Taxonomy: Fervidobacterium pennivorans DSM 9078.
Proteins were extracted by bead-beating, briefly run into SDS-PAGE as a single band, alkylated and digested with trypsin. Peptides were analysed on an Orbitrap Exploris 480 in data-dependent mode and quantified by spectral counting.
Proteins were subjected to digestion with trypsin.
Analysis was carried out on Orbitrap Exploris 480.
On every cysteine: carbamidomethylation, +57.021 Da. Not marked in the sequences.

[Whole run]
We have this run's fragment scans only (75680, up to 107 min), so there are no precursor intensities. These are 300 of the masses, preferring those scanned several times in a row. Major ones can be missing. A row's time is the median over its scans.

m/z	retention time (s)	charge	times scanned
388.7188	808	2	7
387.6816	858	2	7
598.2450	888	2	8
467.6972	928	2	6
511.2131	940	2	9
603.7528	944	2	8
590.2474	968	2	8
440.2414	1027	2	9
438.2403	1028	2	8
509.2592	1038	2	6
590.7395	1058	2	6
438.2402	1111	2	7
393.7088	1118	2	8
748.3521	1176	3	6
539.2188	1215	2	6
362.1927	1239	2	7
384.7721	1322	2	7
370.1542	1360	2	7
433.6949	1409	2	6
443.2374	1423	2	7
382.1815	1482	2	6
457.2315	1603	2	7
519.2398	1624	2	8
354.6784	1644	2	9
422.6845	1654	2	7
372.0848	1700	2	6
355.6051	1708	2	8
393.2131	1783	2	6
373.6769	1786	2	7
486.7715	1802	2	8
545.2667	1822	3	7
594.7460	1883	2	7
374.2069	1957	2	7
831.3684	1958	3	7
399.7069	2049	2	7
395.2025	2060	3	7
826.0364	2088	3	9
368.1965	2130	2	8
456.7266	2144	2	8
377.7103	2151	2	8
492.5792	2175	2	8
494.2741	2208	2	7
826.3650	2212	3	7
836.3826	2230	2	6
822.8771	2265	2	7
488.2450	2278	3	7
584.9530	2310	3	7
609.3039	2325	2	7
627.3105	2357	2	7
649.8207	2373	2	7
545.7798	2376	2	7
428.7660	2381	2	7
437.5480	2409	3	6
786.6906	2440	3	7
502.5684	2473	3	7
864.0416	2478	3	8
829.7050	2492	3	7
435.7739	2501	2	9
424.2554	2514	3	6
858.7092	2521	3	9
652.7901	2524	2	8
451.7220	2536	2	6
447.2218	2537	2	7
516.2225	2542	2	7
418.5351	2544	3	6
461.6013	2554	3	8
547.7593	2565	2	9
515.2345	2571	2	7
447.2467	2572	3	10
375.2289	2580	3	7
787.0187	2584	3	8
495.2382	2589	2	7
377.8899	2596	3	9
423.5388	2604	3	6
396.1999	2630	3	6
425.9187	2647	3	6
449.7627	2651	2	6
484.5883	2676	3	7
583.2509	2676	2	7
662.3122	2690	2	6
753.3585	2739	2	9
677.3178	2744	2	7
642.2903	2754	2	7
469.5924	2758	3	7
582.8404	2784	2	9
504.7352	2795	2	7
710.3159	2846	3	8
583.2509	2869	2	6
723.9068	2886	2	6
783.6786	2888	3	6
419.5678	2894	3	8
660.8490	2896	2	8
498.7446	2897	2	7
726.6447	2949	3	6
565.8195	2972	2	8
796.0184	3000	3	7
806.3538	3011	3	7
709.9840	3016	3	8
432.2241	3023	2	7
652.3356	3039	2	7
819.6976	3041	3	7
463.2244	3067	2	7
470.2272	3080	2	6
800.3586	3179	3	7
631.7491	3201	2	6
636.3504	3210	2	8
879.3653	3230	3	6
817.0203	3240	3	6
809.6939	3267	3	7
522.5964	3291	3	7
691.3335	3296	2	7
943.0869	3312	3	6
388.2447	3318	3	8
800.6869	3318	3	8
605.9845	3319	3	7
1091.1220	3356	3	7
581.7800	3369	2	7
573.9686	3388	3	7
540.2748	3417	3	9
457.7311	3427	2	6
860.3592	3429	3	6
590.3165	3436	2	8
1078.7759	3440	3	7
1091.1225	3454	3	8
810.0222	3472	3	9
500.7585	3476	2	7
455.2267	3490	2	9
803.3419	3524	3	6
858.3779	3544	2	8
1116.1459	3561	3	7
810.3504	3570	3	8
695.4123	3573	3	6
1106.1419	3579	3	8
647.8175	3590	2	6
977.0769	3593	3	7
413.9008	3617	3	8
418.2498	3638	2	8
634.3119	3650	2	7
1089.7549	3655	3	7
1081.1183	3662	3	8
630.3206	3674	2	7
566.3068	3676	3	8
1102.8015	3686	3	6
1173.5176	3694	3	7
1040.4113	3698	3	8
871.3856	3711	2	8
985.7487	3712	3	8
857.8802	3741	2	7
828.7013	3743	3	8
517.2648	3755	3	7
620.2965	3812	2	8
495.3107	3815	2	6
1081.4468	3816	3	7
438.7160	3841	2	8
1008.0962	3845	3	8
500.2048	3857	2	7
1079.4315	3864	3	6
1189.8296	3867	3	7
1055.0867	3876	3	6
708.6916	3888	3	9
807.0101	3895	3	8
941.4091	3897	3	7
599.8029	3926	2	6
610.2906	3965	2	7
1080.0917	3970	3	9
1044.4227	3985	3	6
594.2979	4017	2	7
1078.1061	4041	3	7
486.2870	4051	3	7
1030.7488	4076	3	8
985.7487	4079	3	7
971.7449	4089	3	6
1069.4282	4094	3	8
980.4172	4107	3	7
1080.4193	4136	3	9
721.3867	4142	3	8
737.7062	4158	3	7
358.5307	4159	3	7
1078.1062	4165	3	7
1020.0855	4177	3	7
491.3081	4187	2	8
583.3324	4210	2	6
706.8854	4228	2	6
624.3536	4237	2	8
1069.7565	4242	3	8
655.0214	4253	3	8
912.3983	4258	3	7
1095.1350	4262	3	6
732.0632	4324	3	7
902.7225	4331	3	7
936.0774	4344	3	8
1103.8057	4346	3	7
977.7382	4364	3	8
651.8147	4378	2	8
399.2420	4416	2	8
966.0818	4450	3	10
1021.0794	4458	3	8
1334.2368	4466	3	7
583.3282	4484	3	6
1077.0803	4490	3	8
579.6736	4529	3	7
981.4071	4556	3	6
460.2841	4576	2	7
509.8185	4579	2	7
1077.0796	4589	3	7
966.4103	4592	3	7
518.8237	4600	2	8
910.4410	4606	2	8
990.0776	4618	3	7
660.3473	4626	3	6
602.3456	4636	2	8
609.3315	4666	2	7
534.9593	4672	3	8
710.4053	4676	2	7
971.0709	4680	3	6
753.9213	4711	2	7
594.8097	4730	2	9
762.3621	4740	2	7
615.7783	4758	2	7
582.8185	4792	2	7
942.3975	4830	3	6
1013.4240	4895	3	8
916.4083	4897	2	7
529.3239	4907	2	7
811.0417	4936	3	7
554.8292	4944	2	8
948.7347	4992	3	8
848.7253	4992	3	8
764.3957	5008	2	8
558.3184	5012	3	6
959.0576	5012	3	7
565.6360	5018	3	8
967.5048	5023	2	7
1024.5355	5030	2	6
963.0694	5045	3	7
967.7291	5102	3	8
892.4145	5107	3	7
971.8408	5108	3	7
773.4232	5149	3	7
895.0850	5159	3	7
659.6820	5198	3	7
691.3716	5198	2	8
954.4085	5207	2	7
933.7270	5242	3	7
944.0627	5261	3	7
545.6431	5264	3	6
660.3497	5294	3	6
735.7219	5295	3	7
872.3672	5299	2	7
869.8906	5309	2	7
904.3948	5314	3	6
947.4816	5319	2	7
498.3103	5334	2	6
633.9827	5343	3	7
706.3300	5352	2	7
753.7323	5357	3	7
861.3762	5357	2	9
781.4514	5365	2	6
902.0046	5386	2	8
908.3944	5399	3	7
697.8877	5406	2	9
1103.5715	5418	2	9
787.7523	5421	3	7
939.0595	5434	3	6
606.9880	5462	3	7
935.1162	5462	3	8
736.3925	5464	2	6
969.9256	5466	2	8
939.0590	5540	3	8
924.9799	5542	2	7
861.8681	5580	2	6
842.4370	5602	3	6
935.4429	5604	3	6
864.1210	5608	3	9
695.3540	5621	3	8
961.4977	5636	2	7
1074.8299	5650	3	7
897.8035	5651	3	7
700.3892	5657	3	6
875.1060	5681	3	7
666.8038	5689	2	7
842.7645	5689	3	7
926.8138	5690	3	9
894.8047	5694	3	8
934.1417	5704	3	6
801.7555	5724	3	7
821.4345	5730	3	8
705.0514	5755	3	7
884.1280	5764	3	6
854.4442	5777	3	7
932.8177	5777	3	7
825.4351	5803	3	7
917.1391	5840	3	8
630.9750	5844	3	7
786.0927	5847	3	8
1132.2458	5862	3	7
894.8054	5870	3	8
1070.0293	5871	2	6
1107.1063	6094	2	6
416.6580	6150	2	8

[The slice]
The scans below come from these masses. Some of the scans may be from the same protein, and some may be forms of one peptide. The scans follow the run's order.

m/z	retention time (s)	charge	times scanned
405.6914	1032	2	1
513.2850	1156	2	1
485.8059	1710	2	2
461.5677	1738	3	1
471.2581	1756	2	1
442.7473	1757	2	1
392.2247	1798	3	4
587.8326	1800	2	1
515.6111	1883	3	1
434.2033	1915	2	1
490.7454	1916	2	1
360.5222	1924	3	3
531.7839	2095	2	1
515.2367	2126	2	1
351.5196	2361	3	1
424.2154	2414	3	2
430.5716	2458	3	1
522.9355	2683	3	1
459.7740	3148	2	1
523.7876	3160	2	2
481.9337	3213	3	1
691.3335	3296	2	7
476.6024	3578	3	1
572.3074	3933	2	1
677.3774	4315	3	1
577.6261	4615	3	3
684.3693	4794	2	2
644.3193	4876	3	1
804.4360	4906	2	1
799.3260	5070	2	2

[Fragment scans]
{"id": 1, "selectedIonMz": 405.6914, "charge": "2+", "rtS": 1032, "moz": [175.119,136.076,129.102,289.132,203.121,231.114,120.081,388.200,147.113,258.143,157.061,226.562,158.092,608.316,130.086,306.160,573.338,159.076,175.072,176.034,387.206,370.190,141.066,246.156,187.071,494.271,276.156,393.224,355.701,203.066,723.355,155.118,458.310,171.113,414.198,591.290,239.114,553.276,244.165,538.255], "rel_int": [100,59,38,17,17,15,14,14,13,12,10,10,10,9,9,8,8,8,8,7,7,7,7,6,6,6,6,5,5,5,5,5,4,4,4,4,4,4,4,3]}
Match: SDNTFAR
Confidence: 99%
Peak labels: 175.12 (y1) | 246.16 (y2) | 393.22 (y3) | 494.27 (y4) | 608.32 (y5) | 203.07 (b2) | 158.09 (y1-NH3) | 591.29 (y5-NH3) | 175.07 (a2) | 120.08 (F immonium)

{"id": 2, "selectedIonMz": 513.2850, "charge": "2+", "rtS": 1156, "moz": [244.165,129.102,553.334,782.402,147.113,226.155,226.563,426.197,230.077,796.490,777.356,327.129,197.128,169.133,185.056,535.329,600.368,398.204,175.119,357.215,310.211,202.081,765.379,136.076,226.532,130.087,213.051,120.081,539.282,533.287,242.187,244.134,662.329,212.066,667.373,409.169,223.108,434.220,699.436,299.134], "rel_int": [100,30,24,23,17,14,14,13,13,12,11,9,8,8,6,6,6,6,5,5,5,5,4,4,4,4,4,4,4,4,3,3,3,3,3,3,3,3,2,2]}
Match: DNPVIKDPK
Confidence: 99%
Peak labels: 147.11 (y1) | 244.17 (y2) | 600.37 (y5) | 699.44 (y6) | 796.49 (y7) | 230.08 (b2) | 327.13 (b3) | 426.20 (b4) | 539.28 (b5) | 667.37 (b6) | 782.40 (b7) | 129.10 (y1-H2O) | 130.09 (y1-NH3) | 226.16 (y2-H2O) | 212.07 (b2-H2O) | 213.05 (b2-NH3) | 409.17 (b4-NH3) | 765.38 (b7-NH3) | 202.08 (a2) | 299.13 (a3) | 398.20 (a4) | 169.13 (internal PV-CO) | 197.13 (internal PV) | 242.19 (internal IK) | 310.21 (internal PVI) | 357.22 (internal IKD) | 553.33 (internal PVIKD)

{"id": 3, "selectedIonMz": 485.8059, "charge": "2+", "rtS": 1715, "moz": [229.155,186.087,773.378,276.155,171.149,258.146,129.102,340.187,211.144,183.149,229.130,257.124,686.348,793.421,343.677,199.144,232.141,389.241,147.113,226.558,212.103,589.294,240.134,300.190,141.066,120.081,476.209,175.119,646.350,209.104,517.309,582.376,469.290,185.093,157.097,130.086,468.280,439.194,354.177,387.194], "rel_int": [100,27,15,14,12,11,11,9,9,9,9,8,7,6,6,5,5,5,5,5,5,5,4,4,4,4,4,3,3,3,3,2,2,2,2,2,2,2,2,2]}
Match: RALQILEK
Confidence: 85%
Peak labels: 147.11 (y1) | 276.16 (y2) | 389.24 (y3) | 469.29 (b4) | 582.38 (b5) | 129.10 (y1-H2O) | 130.09 (y1-NH3) | 258.15 (y2-H2O)

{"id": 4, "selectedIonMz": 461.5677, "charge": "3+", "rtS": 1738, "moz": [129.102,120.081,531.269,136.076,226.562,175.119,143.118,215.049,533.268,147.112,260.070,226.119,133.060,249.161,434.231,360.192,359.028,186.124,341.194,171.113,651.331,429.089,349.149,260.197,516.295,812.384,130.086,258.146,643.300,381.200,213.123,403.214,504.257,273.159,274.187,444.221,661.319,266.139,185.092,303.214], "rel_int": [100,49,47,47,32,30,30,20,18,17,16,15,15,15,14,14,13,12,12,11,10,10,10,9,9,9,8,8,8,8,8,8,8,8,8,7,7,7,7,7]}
Match: M(+15.99)RVLSEFYHGK
Confidence: 99%
Peak labels: 147.11 (y1) | 341.19 (y3) | 504.26 (y4) | 651.33 (y5) | 403.21 (b3) | 516.30 (b4) | 129.10 (y1-H2O) | 130.09 (y1-NH3) | 186.12 (y2-H2O) | 531.27 (y9-H2O++) | 120.08 (F immonium) | 136.08 (Y immonium)

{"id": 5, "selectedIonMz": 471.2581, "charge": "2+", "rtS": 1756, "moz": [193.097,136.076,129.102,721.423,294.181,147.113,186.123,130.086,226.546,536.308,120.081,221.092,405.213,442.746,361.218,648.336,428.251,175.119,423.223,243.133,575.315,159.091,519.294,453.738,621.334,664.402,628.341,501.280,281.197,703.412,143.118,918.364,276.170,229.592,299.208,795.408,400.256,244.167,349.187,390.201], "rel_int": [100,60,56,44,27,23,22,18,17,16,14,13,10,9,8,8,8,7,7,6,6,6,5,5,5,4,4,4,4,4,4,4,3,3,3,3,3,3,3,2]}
Match: GYGKIEFK
Confidence: 99%
Peak labels: 147.11 (y1) | 294.18 (y2) | 423.22 (y3) | 536.31 (y4) | 664.40 (y5) | 721.42 (y6) | 361.22 (y6++) | 442.75 (y7++) | 221.09 (b2) | 519.29 (b5) | 648.34 (b6) | 795.41 (b7) | 129.10 (y1-H2O) | 130.09 (y1-NH3) | 276.17 (y2-H2O) | 405.21 (y3-H2O) | 703.41 (y6-H2O) | 501.28 (b5-H2O) | 193.10 (a2) | 186.12 (internal GK) | 243.13 (internal IE) | 299.21 (internal GKI) | 349.19 (internal YGK) | 390.20 (internal IEF) | 428.25 (internal GKIE) | 120.08 (F immonium) | 136.08 (Y immonium)

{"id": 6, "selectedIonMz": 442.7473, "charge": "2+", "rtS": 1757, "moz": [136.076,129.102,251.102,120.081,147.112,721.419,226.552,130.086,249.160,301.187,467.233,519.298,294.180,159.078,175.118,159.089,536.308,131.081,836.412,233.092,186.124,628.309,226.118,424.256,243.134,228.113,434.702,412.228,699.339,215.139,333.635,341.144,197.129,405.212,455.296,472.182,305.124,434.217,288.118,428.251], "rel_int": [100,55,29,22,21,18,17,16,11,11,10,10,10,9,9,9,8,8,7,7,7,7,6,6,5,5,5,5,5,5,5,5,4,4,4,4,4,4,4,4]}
Relative to scan 5, this peptide measures about 57.02 Da lighter. Shared peaks include scan 5's y1, y2, y4 and y6.
Match: YGKIEFK
Confidence: 95%
Peak labels: 147.11 (y1) | 294.18 (y2) | 536.31 (y4) | 721.42 (y6) | 129.10 (y1-H2O) | 130.09 (y1-NH3) | 405.21 (y3-H2O) | 186.12 (internal GK) | 215.14 (internal IE-CO) | 243.13 (internal IE) | 428.25 (internal GKIE) | 120.08 (F immonium) | 136.08 (Y immonium)

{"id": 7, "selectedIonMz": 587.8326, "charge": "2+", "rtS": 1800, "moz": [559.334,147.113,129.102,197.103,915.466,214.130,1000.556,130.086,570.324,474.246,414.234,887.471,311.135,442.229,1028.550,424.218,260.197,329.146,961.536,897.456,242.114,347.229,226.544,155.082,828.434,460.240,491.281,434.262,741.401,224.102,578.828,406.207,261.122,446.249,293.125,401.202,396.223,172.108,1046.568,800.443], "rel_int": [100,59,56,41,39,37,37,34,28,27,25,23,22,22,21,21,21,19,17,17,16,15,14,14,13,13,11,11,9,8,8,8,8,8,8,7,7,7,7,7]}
Match: GRPYIPGSSLK
Confidence: 99%
Peak labels: 147.11 (y1) | 260.20 (y2) | 347.23 (y3) | 434.26 (y4) | 491.28 (y5) | 961.54 (y9) | 214.13 (b2) | 474.25 (b4) | 741.40 (b7) | 828.43 (b8) | 915.47 (b9) | 1028.55 (b10) | 129.10 (y1-H2O) | 130.09 (y1-NH3) | 570.32 (y6-H2O) | 197.10 (b2-NH3) | 406.21 (b8-NH3++) | 897.46 (b9-H2O) | 446.25 (a4) | 800.44 (a8) | 887.47 (a9) | 1000.56 (a10) | 578.83 (prec-H2O++) | 155.08 (internal PG) | 224.10 (internal PGS-H2O) | 242.11 (internal PGS) | 261.12 (internal PY) | 329.15 (internal PGSS) | 442.23 (internal PGSSL)

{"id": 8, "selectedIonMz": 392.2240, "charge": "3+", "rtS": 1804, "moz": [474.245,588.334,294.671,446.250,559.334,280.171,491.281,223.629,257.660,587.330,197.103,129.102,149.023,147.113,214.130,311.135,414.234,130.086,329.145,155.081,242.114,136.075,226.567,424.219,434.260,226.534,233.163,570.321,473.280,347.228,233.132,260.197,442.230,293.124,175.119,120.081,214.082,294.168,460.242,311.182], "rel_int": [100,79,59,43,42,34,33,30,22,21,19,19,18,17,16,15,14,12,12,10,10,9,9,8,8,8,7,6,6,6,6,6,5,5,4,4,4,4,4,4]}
Same neutral mass as scan 7, at another charge and at about the same time. Recurring here: that scan's b2, b4, y1, y2, y3, y4 and y5.
Match: GRPYIPGSSLK
Confidence: 99%
Peak labels: 147.11 (y1) | 260.20 (y2) | 347.23 (y3) | 434.26 (y4) | 491.28 (y5) | 588.33 (y6) | 294.67 (y6++) | 214.13 (b2) | 311.18 (b3) | 474.25 (b4) | 587.33 (b5) | 294.17 (b5++) | 129.10 (y1-H2O) | 130.09 (y1-NH3) | 570.32 (y6-H2O) | 197.10 (b2-NH3) | 446.25 (a4) | 559.33 (a5) | 155.08 (internal PG) | 242.11 (internal PGS) | 329.15 (internal PGSS) | 442.23 (internal PGSSL) | 136.08 (Y immonium)

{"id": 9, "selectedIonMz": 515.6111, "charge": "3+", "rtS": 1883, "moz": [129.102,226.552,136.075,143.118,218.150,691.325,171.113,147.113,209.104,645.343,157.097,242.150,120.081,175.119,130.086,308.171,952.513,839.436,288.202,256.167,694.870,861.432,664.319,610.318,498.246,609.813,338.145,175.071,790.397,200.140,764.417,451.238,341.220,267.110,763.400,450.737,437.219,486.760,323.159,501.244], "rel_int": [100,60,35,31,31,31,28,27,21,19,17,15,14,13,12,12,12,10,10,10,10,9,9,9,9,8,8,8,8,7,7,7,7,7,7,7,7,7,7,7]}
Match: GVVAHEIGHAIQDAK
Confidence: 99%
Peak labels: 147.11 (y1) | 218.15 (y2) | 839.44 (y8) | 952.51 (y9) | 609.81 (y11++) | 694.87 (y13++) | 157.10 (b2) | 256.17 (b3) | 763.40 (b8) | 450.74 (b9++) | 130.09 (y1-NH3) | 200.14 (y2-H2O) | 129.10 (a2) | 143.12 (internal VA-CO) | 171.11 (internal VA) | 209.10 (internal AH) | 242.15 (internal IQ) | 267.11 (internal HE) | 308.17 (internal VAH) | 338.15 (internal AHE) | 451.24 (b9++ isotope) | 610.32 (y11++ isotope)

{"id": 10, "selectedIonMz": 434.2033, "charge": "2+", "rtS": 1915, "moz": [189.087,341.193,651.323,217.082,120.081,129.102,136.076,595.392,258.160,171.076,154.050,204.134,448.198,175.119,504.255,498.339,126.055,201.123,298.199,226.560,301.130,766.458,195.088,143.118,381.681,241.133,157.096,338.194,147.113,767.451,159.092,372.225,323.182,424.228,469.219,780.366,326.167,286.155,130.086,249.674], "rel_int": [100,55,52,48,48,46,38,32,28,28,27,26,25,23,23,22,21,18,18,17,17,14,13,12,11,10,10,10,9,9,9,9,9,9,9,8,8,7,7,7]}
Compared with scan 4, the neutral mass is about 515.29 Da lighter. Shared peaks include scan 4's y1, y3, y4 and y5.
Match: SEFYHGK
Confidence: 99%
Peak labels: 147.11 (y1) | 204.13 (y2) | 341.19 (y3) | 504.26 (y4) | 651.32 (y5) | 326.17 (y5++) | 780.37 (y6) | 217.08 (b2) | 129.10 (y1-H2O) | 130.09 (y1-NH3) | 323.18 (y3-H2O) | 381.68 (y6-H2O++) | 189.09 (a2) | 195.09 (internal HG) | 301.13 (internal YH) | 448.20 (internal FYH) | 120.08 (F immonium) | 136.08 (Y immonium)

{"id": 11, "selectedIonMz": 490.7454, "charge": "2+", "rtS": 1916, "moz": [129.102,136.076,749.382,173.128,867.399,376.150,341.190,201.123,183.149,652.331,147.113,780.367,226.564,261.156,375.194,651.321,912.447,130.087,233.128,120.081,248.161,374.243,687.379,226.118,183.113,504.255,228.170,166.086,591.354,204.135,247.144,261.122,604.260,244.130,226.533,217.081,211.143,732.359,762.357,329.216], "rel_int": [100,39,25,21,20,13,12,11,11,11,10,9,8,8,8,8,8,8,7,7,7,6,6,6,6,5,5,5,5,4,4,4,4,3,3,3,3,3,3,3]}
Against scan 10, the neutral mass is about 113.08 Da heavier. Shared peaks include that scan's y1, y2, y3, y4, y5 and y6.
Match: LSEFYHGK
Confidence: 99%
Peak labels: 147.11 (y1) | 204.14 (y2) | 341.19 (y3) | 504.26 (y4) | 651.32 (y5) | 780.37 (y6) | 867.40 (y7) | 201.12 (b2) | 129.10 (y1-H2O) | 130.09 (y1-NH3) | 762.36 (y6-H2O) | 183.11 (b2-H2O) | 173.13 (a2) | 120.08 (F immonium) | 136.08 (Y immonium)

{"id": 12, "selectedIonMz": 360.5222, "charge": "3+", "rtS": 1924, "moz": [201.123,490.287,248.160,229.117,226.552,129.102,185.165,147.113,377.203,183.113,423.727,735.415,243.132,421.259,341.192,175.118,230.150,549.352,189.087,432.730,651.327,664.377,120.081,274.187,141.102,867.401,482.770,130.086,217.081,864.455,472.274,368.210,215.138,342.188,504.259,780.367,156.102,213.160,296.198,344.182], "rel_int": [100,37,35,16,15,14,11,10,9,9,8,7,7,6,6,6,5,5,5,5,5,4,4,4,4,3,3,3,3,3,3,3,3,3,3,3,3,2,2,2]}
Relative to scan 11, this peptide measures about 99.07 Da heavier. The peaks in common include scan 11's y1, y3, y4, y5, y6 and y7.
Match: VLSEFYHGK
Confidence: 90%
Peak labels: 147.11 (y1) | 341.19 (y3) | 504.26 (y4) | 651.33 (y5) | 780.37 (y6) | 867.40 (y7) | 213.16 (b2) | 129.10 (y1-H2O) | 130.09 (y1-NH3) | 185.17 (a2) | 120.08 (F immonium)
Apparently also in the isolation window: IVEADKFVR [z=3] - 175.12 (y1) | 274.19 (y2) | 421.26 (y3) | 549.35 (y4) | 664.38 (y5) | 735.42 (y6) | 864.46 (y7)

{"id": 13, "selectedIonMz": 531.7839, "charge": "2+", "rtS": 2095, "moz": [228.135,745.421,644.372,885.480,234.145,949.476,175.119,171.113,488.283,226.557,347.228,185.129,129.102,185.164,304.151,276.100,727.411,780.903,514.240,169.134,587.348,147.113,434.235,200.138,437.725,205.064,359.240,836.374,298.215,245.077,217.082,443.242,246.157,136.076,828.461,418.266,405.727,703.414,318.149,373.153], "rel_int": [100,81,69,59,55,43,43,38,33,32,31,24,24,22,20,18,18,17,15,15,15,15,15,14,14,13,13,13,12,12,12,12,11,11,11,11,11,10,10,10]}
Match: IGM(+15.99)TGVELAR
Confidence: 99%
Peak labels: 175.12 (y1) | 246.16 (y2) | 359.24 (y3) | 488.28 (y4) | 587.35 (y5) | 644.37 (y6) | 745.42 (y7) | 949.48 (y9) | 171.11 (b2) | 318.15 (b3) | 727.41 (y7-H2O) | 828.46 (y8-CH4SO) | 437.73 (y8-H2O++) | 885.48 (y9-CH4SO)

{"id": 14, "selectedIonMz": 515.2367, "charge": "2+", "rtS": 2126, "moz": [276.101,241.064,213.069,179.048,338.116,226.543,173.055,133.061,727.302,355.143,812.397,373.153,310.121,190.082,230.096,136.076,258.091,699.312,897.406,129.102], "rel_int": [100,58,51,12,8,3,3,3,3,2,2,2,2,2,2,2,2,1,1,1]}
Match: ERDYYLGN
Confidence: 70%
Peak labels: 133.06 (y1) | 190.08 (y2) | 727.30 (b5) | 897.41 (b7) | 173.06 (y2-NH3) | 699.31 (a5) | 136.08 (Y immonium)

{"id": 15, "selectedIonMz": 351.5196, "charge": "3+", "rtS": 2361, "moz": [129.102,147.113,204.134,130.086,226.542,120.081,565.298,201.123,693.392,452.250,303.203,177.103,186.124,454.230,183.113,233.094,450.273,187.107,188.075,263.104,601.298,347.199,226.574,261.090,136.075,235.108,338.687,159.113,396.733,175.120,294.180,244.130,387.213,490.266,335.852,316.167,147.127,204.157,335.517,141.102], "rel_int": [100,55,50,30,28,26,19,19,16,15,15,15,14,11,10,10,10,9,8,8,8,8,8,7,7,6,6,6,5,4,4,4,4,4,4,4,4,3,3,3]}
Match: MEVKDFVGK
Confidence: 99%
Peak labels: 147.11 (y1) | 204.13 (y2) | 303.20 (y3) | 450.27 (y4) | 565.30 (y5) | 693.39 (y6) | 347.20 (y6++) | 396.73 (y7++) | 261.09 (b2) | 129.10 (y1-H2O) | 130.09 (y1-NH3) | 186.12 (y2-H2O) | 187.11 (y2-NH3) | 338.69 (y6-NH3++) | 452.25 (y8-H2O++) | 233.09 (a2) | 235.11 (internal DF-CO) | 244.13 (internal KD) | 263.10 (internal DF) | 490.27 (internal VKDF) | 120.08 (F immonium)

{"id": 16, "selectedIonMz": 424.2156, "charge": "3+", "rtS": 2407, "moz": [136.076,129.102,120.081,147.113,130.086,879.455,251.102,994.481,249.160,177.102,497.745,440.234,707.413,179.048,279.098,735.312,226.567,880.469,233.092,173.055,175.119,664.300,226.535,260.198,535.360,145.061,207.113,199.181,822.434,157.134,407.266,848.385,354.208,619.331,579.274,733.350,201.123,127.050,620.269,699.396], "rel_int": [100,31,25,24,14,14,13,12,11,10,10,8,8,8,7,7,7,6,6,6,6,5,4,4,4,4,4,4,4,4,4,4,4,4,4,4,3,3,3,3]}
Match: IYDGDGDKFLK
Confidence: 99%
Peak labels: 147.11 (y1) | 260.20 (y2) | 407.27 (y3) | 535.36 (y4) | 707.41 (y6) | 354.21 (y6++) | 822.43 (y7) | 879.46 (y8) | 440.23 (y8++) | 994.48 (y9) | 497.75 (y9++) | 579.27 (y10++) | 129.10 (y1-H2O) | 130.09 (y1-NH3) | 249.16 (a2) | 145.06 (internal DG-CO) | 173.06 (internal DG) | 251.10 (internal YD-CO) | 279.10 (internal YD) | 120.08 (F immonium) | 136.08 (Y immonium)

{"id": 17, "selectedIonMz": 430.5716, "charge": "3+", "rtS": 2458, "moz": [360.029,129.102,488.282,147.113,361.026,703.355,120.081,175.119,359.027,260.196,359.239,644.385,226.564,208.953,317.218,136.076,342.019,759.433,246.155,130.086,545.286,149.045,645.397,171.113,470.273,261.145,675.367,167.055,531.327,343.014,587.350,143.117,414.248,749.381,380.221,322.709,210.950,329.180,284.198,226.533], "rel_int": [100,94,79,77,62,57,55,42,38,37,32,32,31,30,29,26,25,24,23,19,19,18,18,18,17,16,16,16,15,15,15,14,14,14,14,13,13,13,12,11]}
Compared with scan 13, the neutral mass is about 227.14 Da heavier. The peaks in common include that scan's y1, y2, y3, y4 and y5. Moved by the same mass: that scan's b3 to 545.29 (b5 here).
Match: SRIGMTGVELAR
Confidence: 99%
Peak labels: 175.12 (y1) | 246.16 (y2) | 359.24 (y3) | 488.28 (y4) | 587.35 (y5) | 414.25 (b4) | 545.29 (b5) | 703.36 (b7) | 470.27 (y4-H2O)

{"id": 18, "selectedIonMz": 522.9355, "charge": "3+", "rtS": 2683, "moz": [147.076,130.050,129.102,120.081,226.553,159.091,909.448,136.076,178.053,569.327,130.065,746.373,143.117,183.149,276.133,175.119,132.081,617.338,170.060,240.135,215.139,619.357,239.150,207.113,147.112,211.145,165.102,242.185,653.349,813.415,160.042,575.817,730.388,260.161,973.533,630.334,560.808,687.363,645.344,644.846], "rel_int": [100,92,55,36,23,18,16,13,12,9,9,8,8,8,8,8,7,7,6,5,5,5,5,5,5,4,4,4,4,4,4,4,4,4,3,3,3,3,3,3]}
Match: WTELKYENTINR
Confidence: 90%
Peak labels: 175.12 (y1) | 617.34 (y5) | 746.37 (y6) | 909.45 (y7) | 575.82 (y9++) | 136.08 (Y immonium) | 159.09 (W immonium)

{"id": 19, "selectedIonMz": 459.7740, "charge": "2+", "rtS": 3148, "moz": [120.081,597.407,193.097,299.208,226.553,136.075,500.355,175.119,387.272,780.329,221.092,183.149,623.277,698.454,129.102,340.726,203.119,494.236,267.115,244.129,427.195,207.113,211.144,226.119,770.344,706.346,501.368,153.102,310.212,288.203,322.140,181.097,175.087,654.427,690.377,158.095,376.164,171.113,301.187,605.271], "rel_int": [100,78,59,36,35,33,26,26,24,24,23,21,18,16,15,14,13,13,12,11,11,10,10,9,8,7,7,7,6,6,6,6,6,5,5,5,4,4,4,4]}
Match: GYTPLVIR
Confidence: 95%
Peak labels: 175.12 (y1) | 288.20 (y2) | 387.27 (y3) | 500.36 (y4) | 597.41 (y5) | 299.21 (y5++) | 698.45 (y6) | 221.09 (b2) | 322.14 (b3) | 158.10 (y1-NH3) | 340.73 (y6-H2O++) | 193.10 (a2) | 183.15 (internal PL-CO) | 211.14 (internal PL) | 310.21 (internal PLV) | 136.08 (Y immonium)

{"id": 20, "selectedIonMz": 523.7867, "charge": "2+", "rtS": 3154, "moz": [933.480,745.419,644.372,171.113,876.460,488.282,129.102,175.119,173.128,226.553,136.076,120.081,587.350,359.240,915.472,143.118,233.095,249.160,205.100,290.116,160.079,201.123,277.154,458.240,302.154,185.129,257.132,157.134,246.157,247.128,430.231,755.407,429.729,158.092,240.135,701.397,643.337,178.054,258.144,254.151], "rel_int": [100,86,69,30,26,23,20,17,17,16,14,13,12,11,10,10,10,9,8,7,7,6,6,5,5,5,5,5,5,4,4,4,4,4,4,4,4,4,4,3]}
Relative to scan 13, the neutral mass is about 15.99 Da lighter. Shared peaks include scan 13's b2, y1, y2, y3, y4, y5, y6 and y7. Shifted by that mass: that scan's b3 to 302.15, y9 to 933.48.
Match: IGMTGVELAR
Confidence: 99%
Peak labels: 175.12 (y1) | 246.16 (y2) | 359.24 (y3) | 488.28 (y4) | 587.35 (y5) | 644.37 (y6) | 745.42 (y7) | 876.46 (y8) | 933.48 (y9) | 171.11 (b2) | 302.15 (b3) | 158.09 (y1-NH3) | 429.73 (y8-H2O++) | 915.47 (y9-H2O) | 458.24 (y9-H2O++) | 143.12 (a2) | 157.13 (internal LA-CO) | 185.13 (internal LA) | 205.10 (internal MT-CO) | 233.10 (internal MT) | 240.14 (internal TGV-H2O) | 258.14 (internal TGV) | 290.12 (internal GMT) | 430.23 (y8-H2O++ isotope)

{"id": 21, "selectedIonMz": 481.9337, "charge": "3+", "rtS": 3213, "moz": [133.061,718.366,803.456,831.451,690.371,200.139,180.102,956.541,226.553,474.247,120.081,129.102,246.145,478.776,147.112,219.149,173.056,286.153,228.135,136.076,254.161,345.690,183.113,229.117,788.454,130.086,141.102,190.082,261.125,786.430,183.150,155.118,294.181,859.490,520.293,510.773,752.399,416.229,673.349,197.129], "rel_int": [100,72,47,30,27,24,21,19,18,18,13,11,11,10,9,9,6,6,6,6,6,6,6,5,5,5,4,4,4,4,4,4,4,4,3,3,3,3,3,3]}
Match: NLLM(+15.99)PADELKGVK
Confidence: 90%
Peak labels: 147.11 (y1) | 788.45 (y7) | 859.49 (y8) | 956.54 (y9) | 478.78 (y9++) | 228.14 (b2) | 129.10 (y1-H2O) | 130.09 (y1-NH3) | 200.14 (a2)

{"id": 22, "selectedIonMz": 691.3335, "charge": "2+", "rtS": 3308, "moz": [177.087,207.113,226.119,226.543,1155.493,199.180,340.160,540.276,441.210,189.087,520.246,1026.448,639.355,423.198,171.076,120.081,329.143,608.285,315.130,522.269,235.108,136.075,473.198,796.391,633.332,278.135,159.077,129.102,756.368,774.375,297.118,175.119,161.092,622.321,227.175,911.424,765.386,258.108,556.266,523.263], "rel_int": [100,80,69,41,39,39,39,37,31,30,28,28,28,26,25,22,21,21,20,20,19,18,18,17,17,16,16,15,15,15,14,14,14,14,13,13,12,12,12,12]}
Match: LLEDDYLGGSGSR
Confidence: 99%
Peak labels: 175.12 (y1) | 520.25 (y6) | 633.33 (y7) | 796.39 (y8) | 911.42 (y9) | 1026.45 (y10) | 1155.49 (y11) | 227.18 (b2) | 199.18 (a2) | 136.08 (Y immonium)

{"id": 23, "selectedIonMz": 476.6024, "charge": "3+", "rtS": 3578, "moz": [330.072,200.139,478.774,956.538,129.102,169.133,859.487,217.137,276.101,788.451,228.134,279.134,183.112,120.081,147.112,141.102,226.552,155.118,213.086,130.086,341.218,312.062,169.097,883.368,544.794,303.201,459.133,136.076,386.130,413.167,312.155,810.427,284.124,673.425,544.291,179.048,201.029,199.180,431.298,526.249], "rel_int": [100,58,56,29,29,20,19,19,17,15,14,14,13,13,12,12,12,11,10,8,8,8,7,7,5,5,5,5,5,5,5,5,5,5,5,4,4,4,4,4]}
Against scan 21, this peptide measures about 15.99 Da lighter. Shared peaks include scan 21's b2, y1, y7, y8, y9 and y9++.
Match: NLLMPADELKGVK
Confidence: 99%
Peak labels: 147.11 (y1) | 303.20 (y3) | 431.30 (y4) | 673.43 (y6) | 788.45 (y7) | 859.49 (y8) | 956.54 (y9) | 478.77 (y9++) | 544.29 (y10++) | 228.13 (b2) | 341.22 (b3) | 129.10 (y1-H2O) | 130.09 (y1-NH3) | 200.14 (a2) | 141.10 (internal PA-CO) | 169.10 (internal PA) | 284.12 (internal PAD) | 413.17 (internal PADE) | 526.25 (internal PADEL) | 544.79 (y10++ isotope)

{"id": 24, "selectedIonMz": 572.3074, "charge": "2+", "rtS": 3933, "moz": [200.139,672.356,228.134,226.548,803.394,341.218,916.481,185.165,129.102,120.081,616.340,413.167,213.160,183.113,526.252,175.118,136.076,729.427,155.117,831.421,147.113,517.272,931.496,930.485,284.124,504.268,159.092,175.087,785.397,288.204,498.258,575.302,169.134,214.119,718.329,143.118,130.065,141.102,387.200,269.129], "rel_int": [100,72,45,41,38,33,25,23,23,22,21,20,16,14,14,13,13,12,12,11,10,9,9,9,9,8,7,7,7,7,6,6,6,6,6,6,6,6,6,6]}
Relative to scan 23, this peptide measures about 284.19 Da lighter. Recurring here: scan 23's b2, b3 and y1. Shifted by that mass: that scan's y7 to 504.27 (y4 here), y8 to 575.30 (y5 here), y9 to 672.36 (y6 here).
Match: NLLMPADELK
Confidence: 99%
Peak labels: 147.11 (y1) | 504.27 (y4) | 575.30 (y5) | 672.36 (y6) | 803.39 (y7) | 916.48 (y8) | 228.13 (b2) | 341.22 (b3) | 129.10 (y1-H2O) | 200.14 (a2) | 284.12 (internal PAD) | 413.17 (internal PADE) | 526.25 (internal PADEL)

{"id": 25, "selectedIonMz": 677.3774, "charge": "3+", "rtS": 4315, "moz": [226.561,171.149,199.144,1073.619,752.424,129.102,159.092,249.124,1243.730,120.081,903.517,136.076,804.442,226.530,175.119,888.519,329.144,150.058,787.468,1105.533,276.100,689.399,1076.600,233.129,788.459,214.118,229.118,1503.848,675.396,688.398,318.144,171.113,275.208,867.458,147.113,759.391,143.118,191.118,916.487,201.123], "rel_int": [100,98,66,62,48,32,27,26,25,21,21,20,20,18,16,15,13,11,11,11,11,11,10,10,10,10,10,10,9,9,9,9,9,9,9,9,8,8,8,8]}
Match: VVVNDPYGIGLVEETGLKK
Confidence: 99%
Peak labels: 147.11 (y1) | 275.21 (y2) | 675.40 (y6) | 804.44 (y7) | 903.52 (y8) | 1073.62 (y10) | 1243.73 (y12) | 1503.85 (y14) | 752.42 (y14++) | 916.49 (y17++) | 199.14 (b2) | 129.10 (y1-H2O) | 171.15 (a2) | 143.12 (internal GI-CO) | 171.11 (internal GI) | 201.12 (internal VE-CO) | 214.12 (internal VN) | 229.12 (internal VE) | 318.14 (internal PYG) | 329.14 (internal VND) | 136.08 (Y immonium)

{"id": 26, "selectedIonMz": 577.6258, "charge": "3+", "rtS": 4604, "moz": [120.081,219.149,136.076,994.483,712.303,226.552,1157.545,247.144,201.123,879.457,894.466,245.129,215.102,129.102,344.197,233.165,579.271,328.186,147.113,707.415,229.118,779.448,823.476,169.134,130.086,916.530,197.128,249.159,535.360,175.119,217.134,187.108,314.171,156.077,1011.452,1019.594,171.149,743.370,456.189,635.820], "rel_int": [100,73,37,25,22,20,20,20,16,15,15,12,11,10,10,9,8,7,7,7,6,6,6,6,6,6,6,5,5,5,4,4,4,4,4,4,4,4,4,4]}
Against scan 16, the neutral mass is about 460.23 Da heavier. Shared peaks include scan 16's y1, y4, y6, y8 and y9.
Match: FVVDIYDGDGDKFLK
Confidence: 99%
Peak labels: 147.11 (y1) | 535.36 (y4) | 707.42 (y6) | 879.46 (y8) | 994.48 (y9) | 1157.55 (y10) | 635.82 (y11++) | 247.14 (b2) | 129.10 (y1-H2O) | 130.09 (y1-NH3) | 219.15 (a2) | 187.11 (internal VD-CO) | 201.12 (internal DI-CO) | 215.10 (internal VD) | 229.12 (internal DI) | 314.17 (internal VVD) | 328.19 (internal VDI) | 120.08 (F immonium) | 136.08 (Y immonium)

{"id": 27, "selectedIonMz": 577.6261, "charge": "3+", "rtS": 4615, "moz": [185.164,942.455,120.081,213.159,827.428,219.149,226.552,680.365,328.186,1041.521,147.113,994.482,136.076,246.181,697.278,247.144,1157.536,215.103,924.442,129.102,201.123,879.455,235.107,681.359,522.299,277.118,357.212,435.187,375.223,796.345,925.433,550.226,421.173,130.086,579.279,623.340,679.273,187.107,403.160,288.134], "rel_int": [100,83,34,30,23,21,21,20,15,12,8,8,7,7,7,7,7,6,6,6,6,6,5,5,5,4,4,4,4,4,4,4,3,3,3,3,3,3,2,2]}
The same precursor as scan 26 and at about the same time. Shared peaks include scan 26's b2, y1, y8, y9 and y10.
Match: FVVDIYDGDGDKFLK
Confidence: 90%
Peak labels: 147.11 (y1) | 879.46 (y8) | 994.48 (y9) | 1157.54 (y10) | 579.28 (y10++) | 247.14 (b2) | 129.10 (y1-H2O) | 130.09 (y1-NH3) | 219.15 (a2) | 328.19 (internal VDI) | 120.08 (F immonium) | 136.08 (Y immonium)

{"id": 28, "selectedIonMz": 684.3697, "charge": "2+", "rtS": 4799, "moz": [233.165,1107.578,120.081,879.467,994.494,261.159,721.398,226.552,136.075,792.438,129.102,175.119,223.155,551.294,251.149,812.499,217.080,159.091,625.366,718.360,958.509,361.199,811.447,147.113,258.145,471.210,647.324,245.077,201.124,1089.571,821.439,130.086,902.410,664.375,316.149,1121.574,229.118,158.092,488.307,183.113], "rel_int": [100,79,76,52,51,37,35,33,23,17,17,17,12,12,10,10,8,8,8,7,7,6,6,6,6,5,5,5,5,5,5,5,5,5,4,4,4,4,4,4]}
Match: FILDSAGLYNVR
Confidence: 99%
Peak labels: 175.12 (y1) | 551.29 (y4) | 664.38 (y5) | 721.40 (y6) | 361.20 (y6++) | 792.44 (y7) | 879.47 (y8) | 994.49 (y9) | 1107.58 (y10) | 261.16 (b2) | 158.09 (y1-NH3) | 1089.57 (y10-H2O) | 233.17 (a2) | 201.12 (internal LD-CO) | 229.12 (internal LD) | 316.15 (internal LDS) | 120.08 (F immonium) | 136.08 (Y immonium)

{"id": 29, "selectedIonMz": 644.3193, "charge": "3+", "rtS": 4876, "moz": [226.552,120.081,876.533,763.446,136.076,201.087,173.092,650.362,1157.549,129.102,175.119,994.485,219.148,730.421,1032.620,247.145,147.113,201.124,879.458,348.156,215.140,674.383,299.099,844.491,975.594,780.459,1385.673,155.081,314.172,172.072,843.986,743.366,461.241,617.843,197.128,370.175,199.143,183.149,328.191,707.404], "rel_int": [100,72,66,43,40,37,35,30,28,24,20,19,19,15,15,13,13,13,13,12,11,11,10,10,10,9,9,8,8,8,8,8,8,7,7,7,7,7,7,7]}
Compared with scan 27, the neutral mass is about 200.08 Da heavier. Recurring here: that scan's y1, y8, y9 and y10.
Match: AEFVVDIYDGDGDKFLK
Confidence: 99%
Peak labels: 147.11 (y1) | 707.40 (y6) | 879.46 (y8) | 994.49 (y9) | 1157.55 (y10) | 1385.67 (y12) | 201.09 (b2) | 348.16 (b3) | 129.10 (y1-H2O) | 173.09 (a2) | 314.17 (internal VVD) | 461.24 (internal FVVD) | 120.08 (F immonium) | 136.08 (Y immonium)

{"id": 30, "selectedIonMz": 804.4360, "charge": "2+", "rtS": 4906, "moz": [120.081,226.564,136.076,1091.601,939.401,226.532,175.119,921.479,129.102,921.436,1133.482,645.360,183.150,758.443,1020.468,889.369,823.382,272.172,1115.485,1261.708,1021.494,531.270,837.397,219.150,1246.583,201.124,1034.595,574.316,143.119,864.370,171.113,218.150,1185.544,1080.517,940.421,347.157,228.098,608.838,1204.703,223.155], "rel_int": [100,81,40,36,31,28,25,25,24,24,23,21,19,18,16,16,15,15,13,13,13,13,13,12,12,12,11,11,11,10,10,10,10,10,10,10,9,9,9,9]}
Match: STGTGLGLYIANEIAK
Confidence: 99%
Peak labels: 218.15 (y2) | 574.32 (y5) | 645.36 (y6) | 758.44 (y7) | 1034.60 (y9) | 1091.60 (y10) | 1204.70 (y11) | 1261.71 (y12) | 347.16 (b4) | 129.10 (y1-H2O) | 201.12 (y2-NH3) | 228.10 (b3-H2O) | 136.08 (Y immonium)

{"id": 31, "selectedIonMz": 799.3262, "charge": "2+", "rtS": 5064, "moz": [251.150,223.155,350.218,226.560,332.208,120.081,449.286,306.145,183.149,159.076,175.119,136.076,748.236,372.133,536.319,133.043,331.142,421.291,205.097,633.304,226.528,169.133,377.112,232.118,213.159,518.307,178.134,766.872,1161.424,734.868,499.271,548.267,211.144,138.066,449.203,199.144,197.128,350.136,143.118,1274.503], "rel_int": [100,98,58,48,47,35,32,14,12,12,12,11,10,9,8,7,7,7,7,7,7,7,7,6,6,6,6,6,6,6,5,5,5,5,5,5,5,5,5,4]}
Match: CTDPNCPVCGLFGT
Confidence: 75%
Peak labels: 377.11 (b3) | 748.24 (b6) | 1161.42 (b10) | 1274.50 (b11) | 159.08 (y2-H2O) | 306.15 (y3-H2O) | 133.04 (a1) | 120.08 (F immonium)

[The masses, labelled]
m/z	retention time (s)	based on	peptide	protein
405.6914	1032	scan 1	SDNTFAR	CRISPR system Cms endoribonuclease Csm3 (H9UDM6)
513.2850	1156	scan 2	DNPVIKDPK	CRISPR system Cms endoribonuclease Csm3 (H9UDM6)
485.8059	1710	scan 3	RALQILEK	Zn-dependent protease (H9UDS8)
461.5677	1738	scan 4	M(+15.99)RVLSEFYHGK	CRISPR system Cms endoribonuclease Csm3 (H9UDM6)
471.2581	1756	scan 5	GYGKIEFK	CRISPR system Cms endoribonuclease Csm3 (H9UDM6)
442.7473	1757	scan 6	YGKIEFK	CRISPR system Cms endoribonuclease Csm3 (H9UDM6)
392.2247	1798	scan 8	GRPYIPGSSLK	CRISPR system Cms endoribonuclease Csm3 (H9UDM6)
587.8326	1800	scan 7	GRPYIPGSSLK	CRISPR system Cms endoribonuclease Csm3 (H9UDM6)
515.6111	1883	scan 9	GVVAHEIGHAIQDAK	Zn-dependent protease (H9UDS8)
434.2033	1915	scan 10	SEFYHGK	CRISPR system Cms endoribonuclease Csm3 (H9UDM6)
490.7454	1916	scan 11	LSEFYHGK	CRISPR system Cms endoribonuclease Csm3 (H9UDM6)
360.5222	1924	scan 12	VLSEFYHGK	CRISPR system Cms endoribonuclease Csm3 (H9UDM6)
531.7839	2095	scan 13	IGM(+15.99)TGVELAR	Zn-dependent protease (H9UDS8)
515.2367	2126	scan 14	ERDYYLGN (uncertain)	CRISPR system Cms endoribonuclease Csm3 (H9UDM6), if the peptide is right
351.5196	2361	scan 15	MEVKDFVGK	CRISPR system Cms endoribonuclease Csm3 (H9UDM6)
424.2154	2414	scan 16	IYDGDGDKFLK	CRISPR system Cms endoribonuclease Csm3 (H9UDM6)
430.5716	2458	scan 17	SRIGMTGVELAR	Zn-dependent protease (H9UDS8)
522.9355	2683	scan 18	WTELKYENTINR	CRISPR system Cms endoribonuclease Csm3 (H9UDM6)
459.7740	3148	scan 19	GYTPLVIR	Zn-dependent protease (H9UDS8)
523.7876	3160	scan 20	IGMTGVELAR	Zn-dependent protease (H9UDS8)
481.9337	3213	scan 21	NLLM(+15.99)PADELKGVK	Zn-dependent protease (H9UDS8)
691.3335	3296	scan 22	LLEDDYLGGSGSR	CRISPR system Cms endoribonuclease Csm3 (H9UDM6)
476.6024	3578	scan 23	NLLMPADELKGVK	Zn-dependent protease (H9UDS8)
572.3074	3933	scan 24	NLLMPADELK	Zn-dependent protease (H9UDS8)
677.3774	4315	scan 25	VVVNDPYGIGLVEETGLKK	histidine kinase (H9UC54)
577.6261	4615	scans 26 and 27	FVVDIYDGDGDKFLK	CRISPR system Cms endoribonuclease Csm3 (H9UDM6)
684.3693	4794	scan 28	FILDSAGLYNVR	Zn-dependent protease (H9UDS8)
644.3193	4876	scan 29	AEFVVDIYDGDGDKFLK	CRISPR system Cms endoribonuclease Csm3 (H9UDM6)
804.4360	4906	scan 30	STGTGLGLYIANEIAK	histidine kinase (H9UC54)
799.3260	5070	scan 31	CTDPNCPVCGLFGT (uncertain)	CRISPR system Cms endoribonuclease Csm3 (H9UDM6), if the peptide is right

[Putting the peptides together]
- Scans 1, 2, 4, 5, 6, 7, 8, 10, 11, 12, 15, 16, 18, 22, 26, 27 and 29: 15 peptides of CRISPR system Cms endoribonuclease Csm3 (Ferpe_1552, H9UDM6). These scans cover residues 1-9, 37-56, 59-69, 98-104, 130-141, 162-178 and 186-206 of its 241 residues. Scans 14 and 31 may belong here too.
- Scans 3, 9, 13, 17, 19, 20, 21, 23, 24 and 28: 8 peptides of Zn-dependent protease (Ferpe_1612, H9UDS8). These scans cover residues 37-60, 95-117 and 174-194 of its 225 residues.
- Scans 25 and 30: 2 peptides of histidine kinase (Ferpe_0987, H9UC54). These scans cover residues 80-98 and 372-387 of its 409 residues.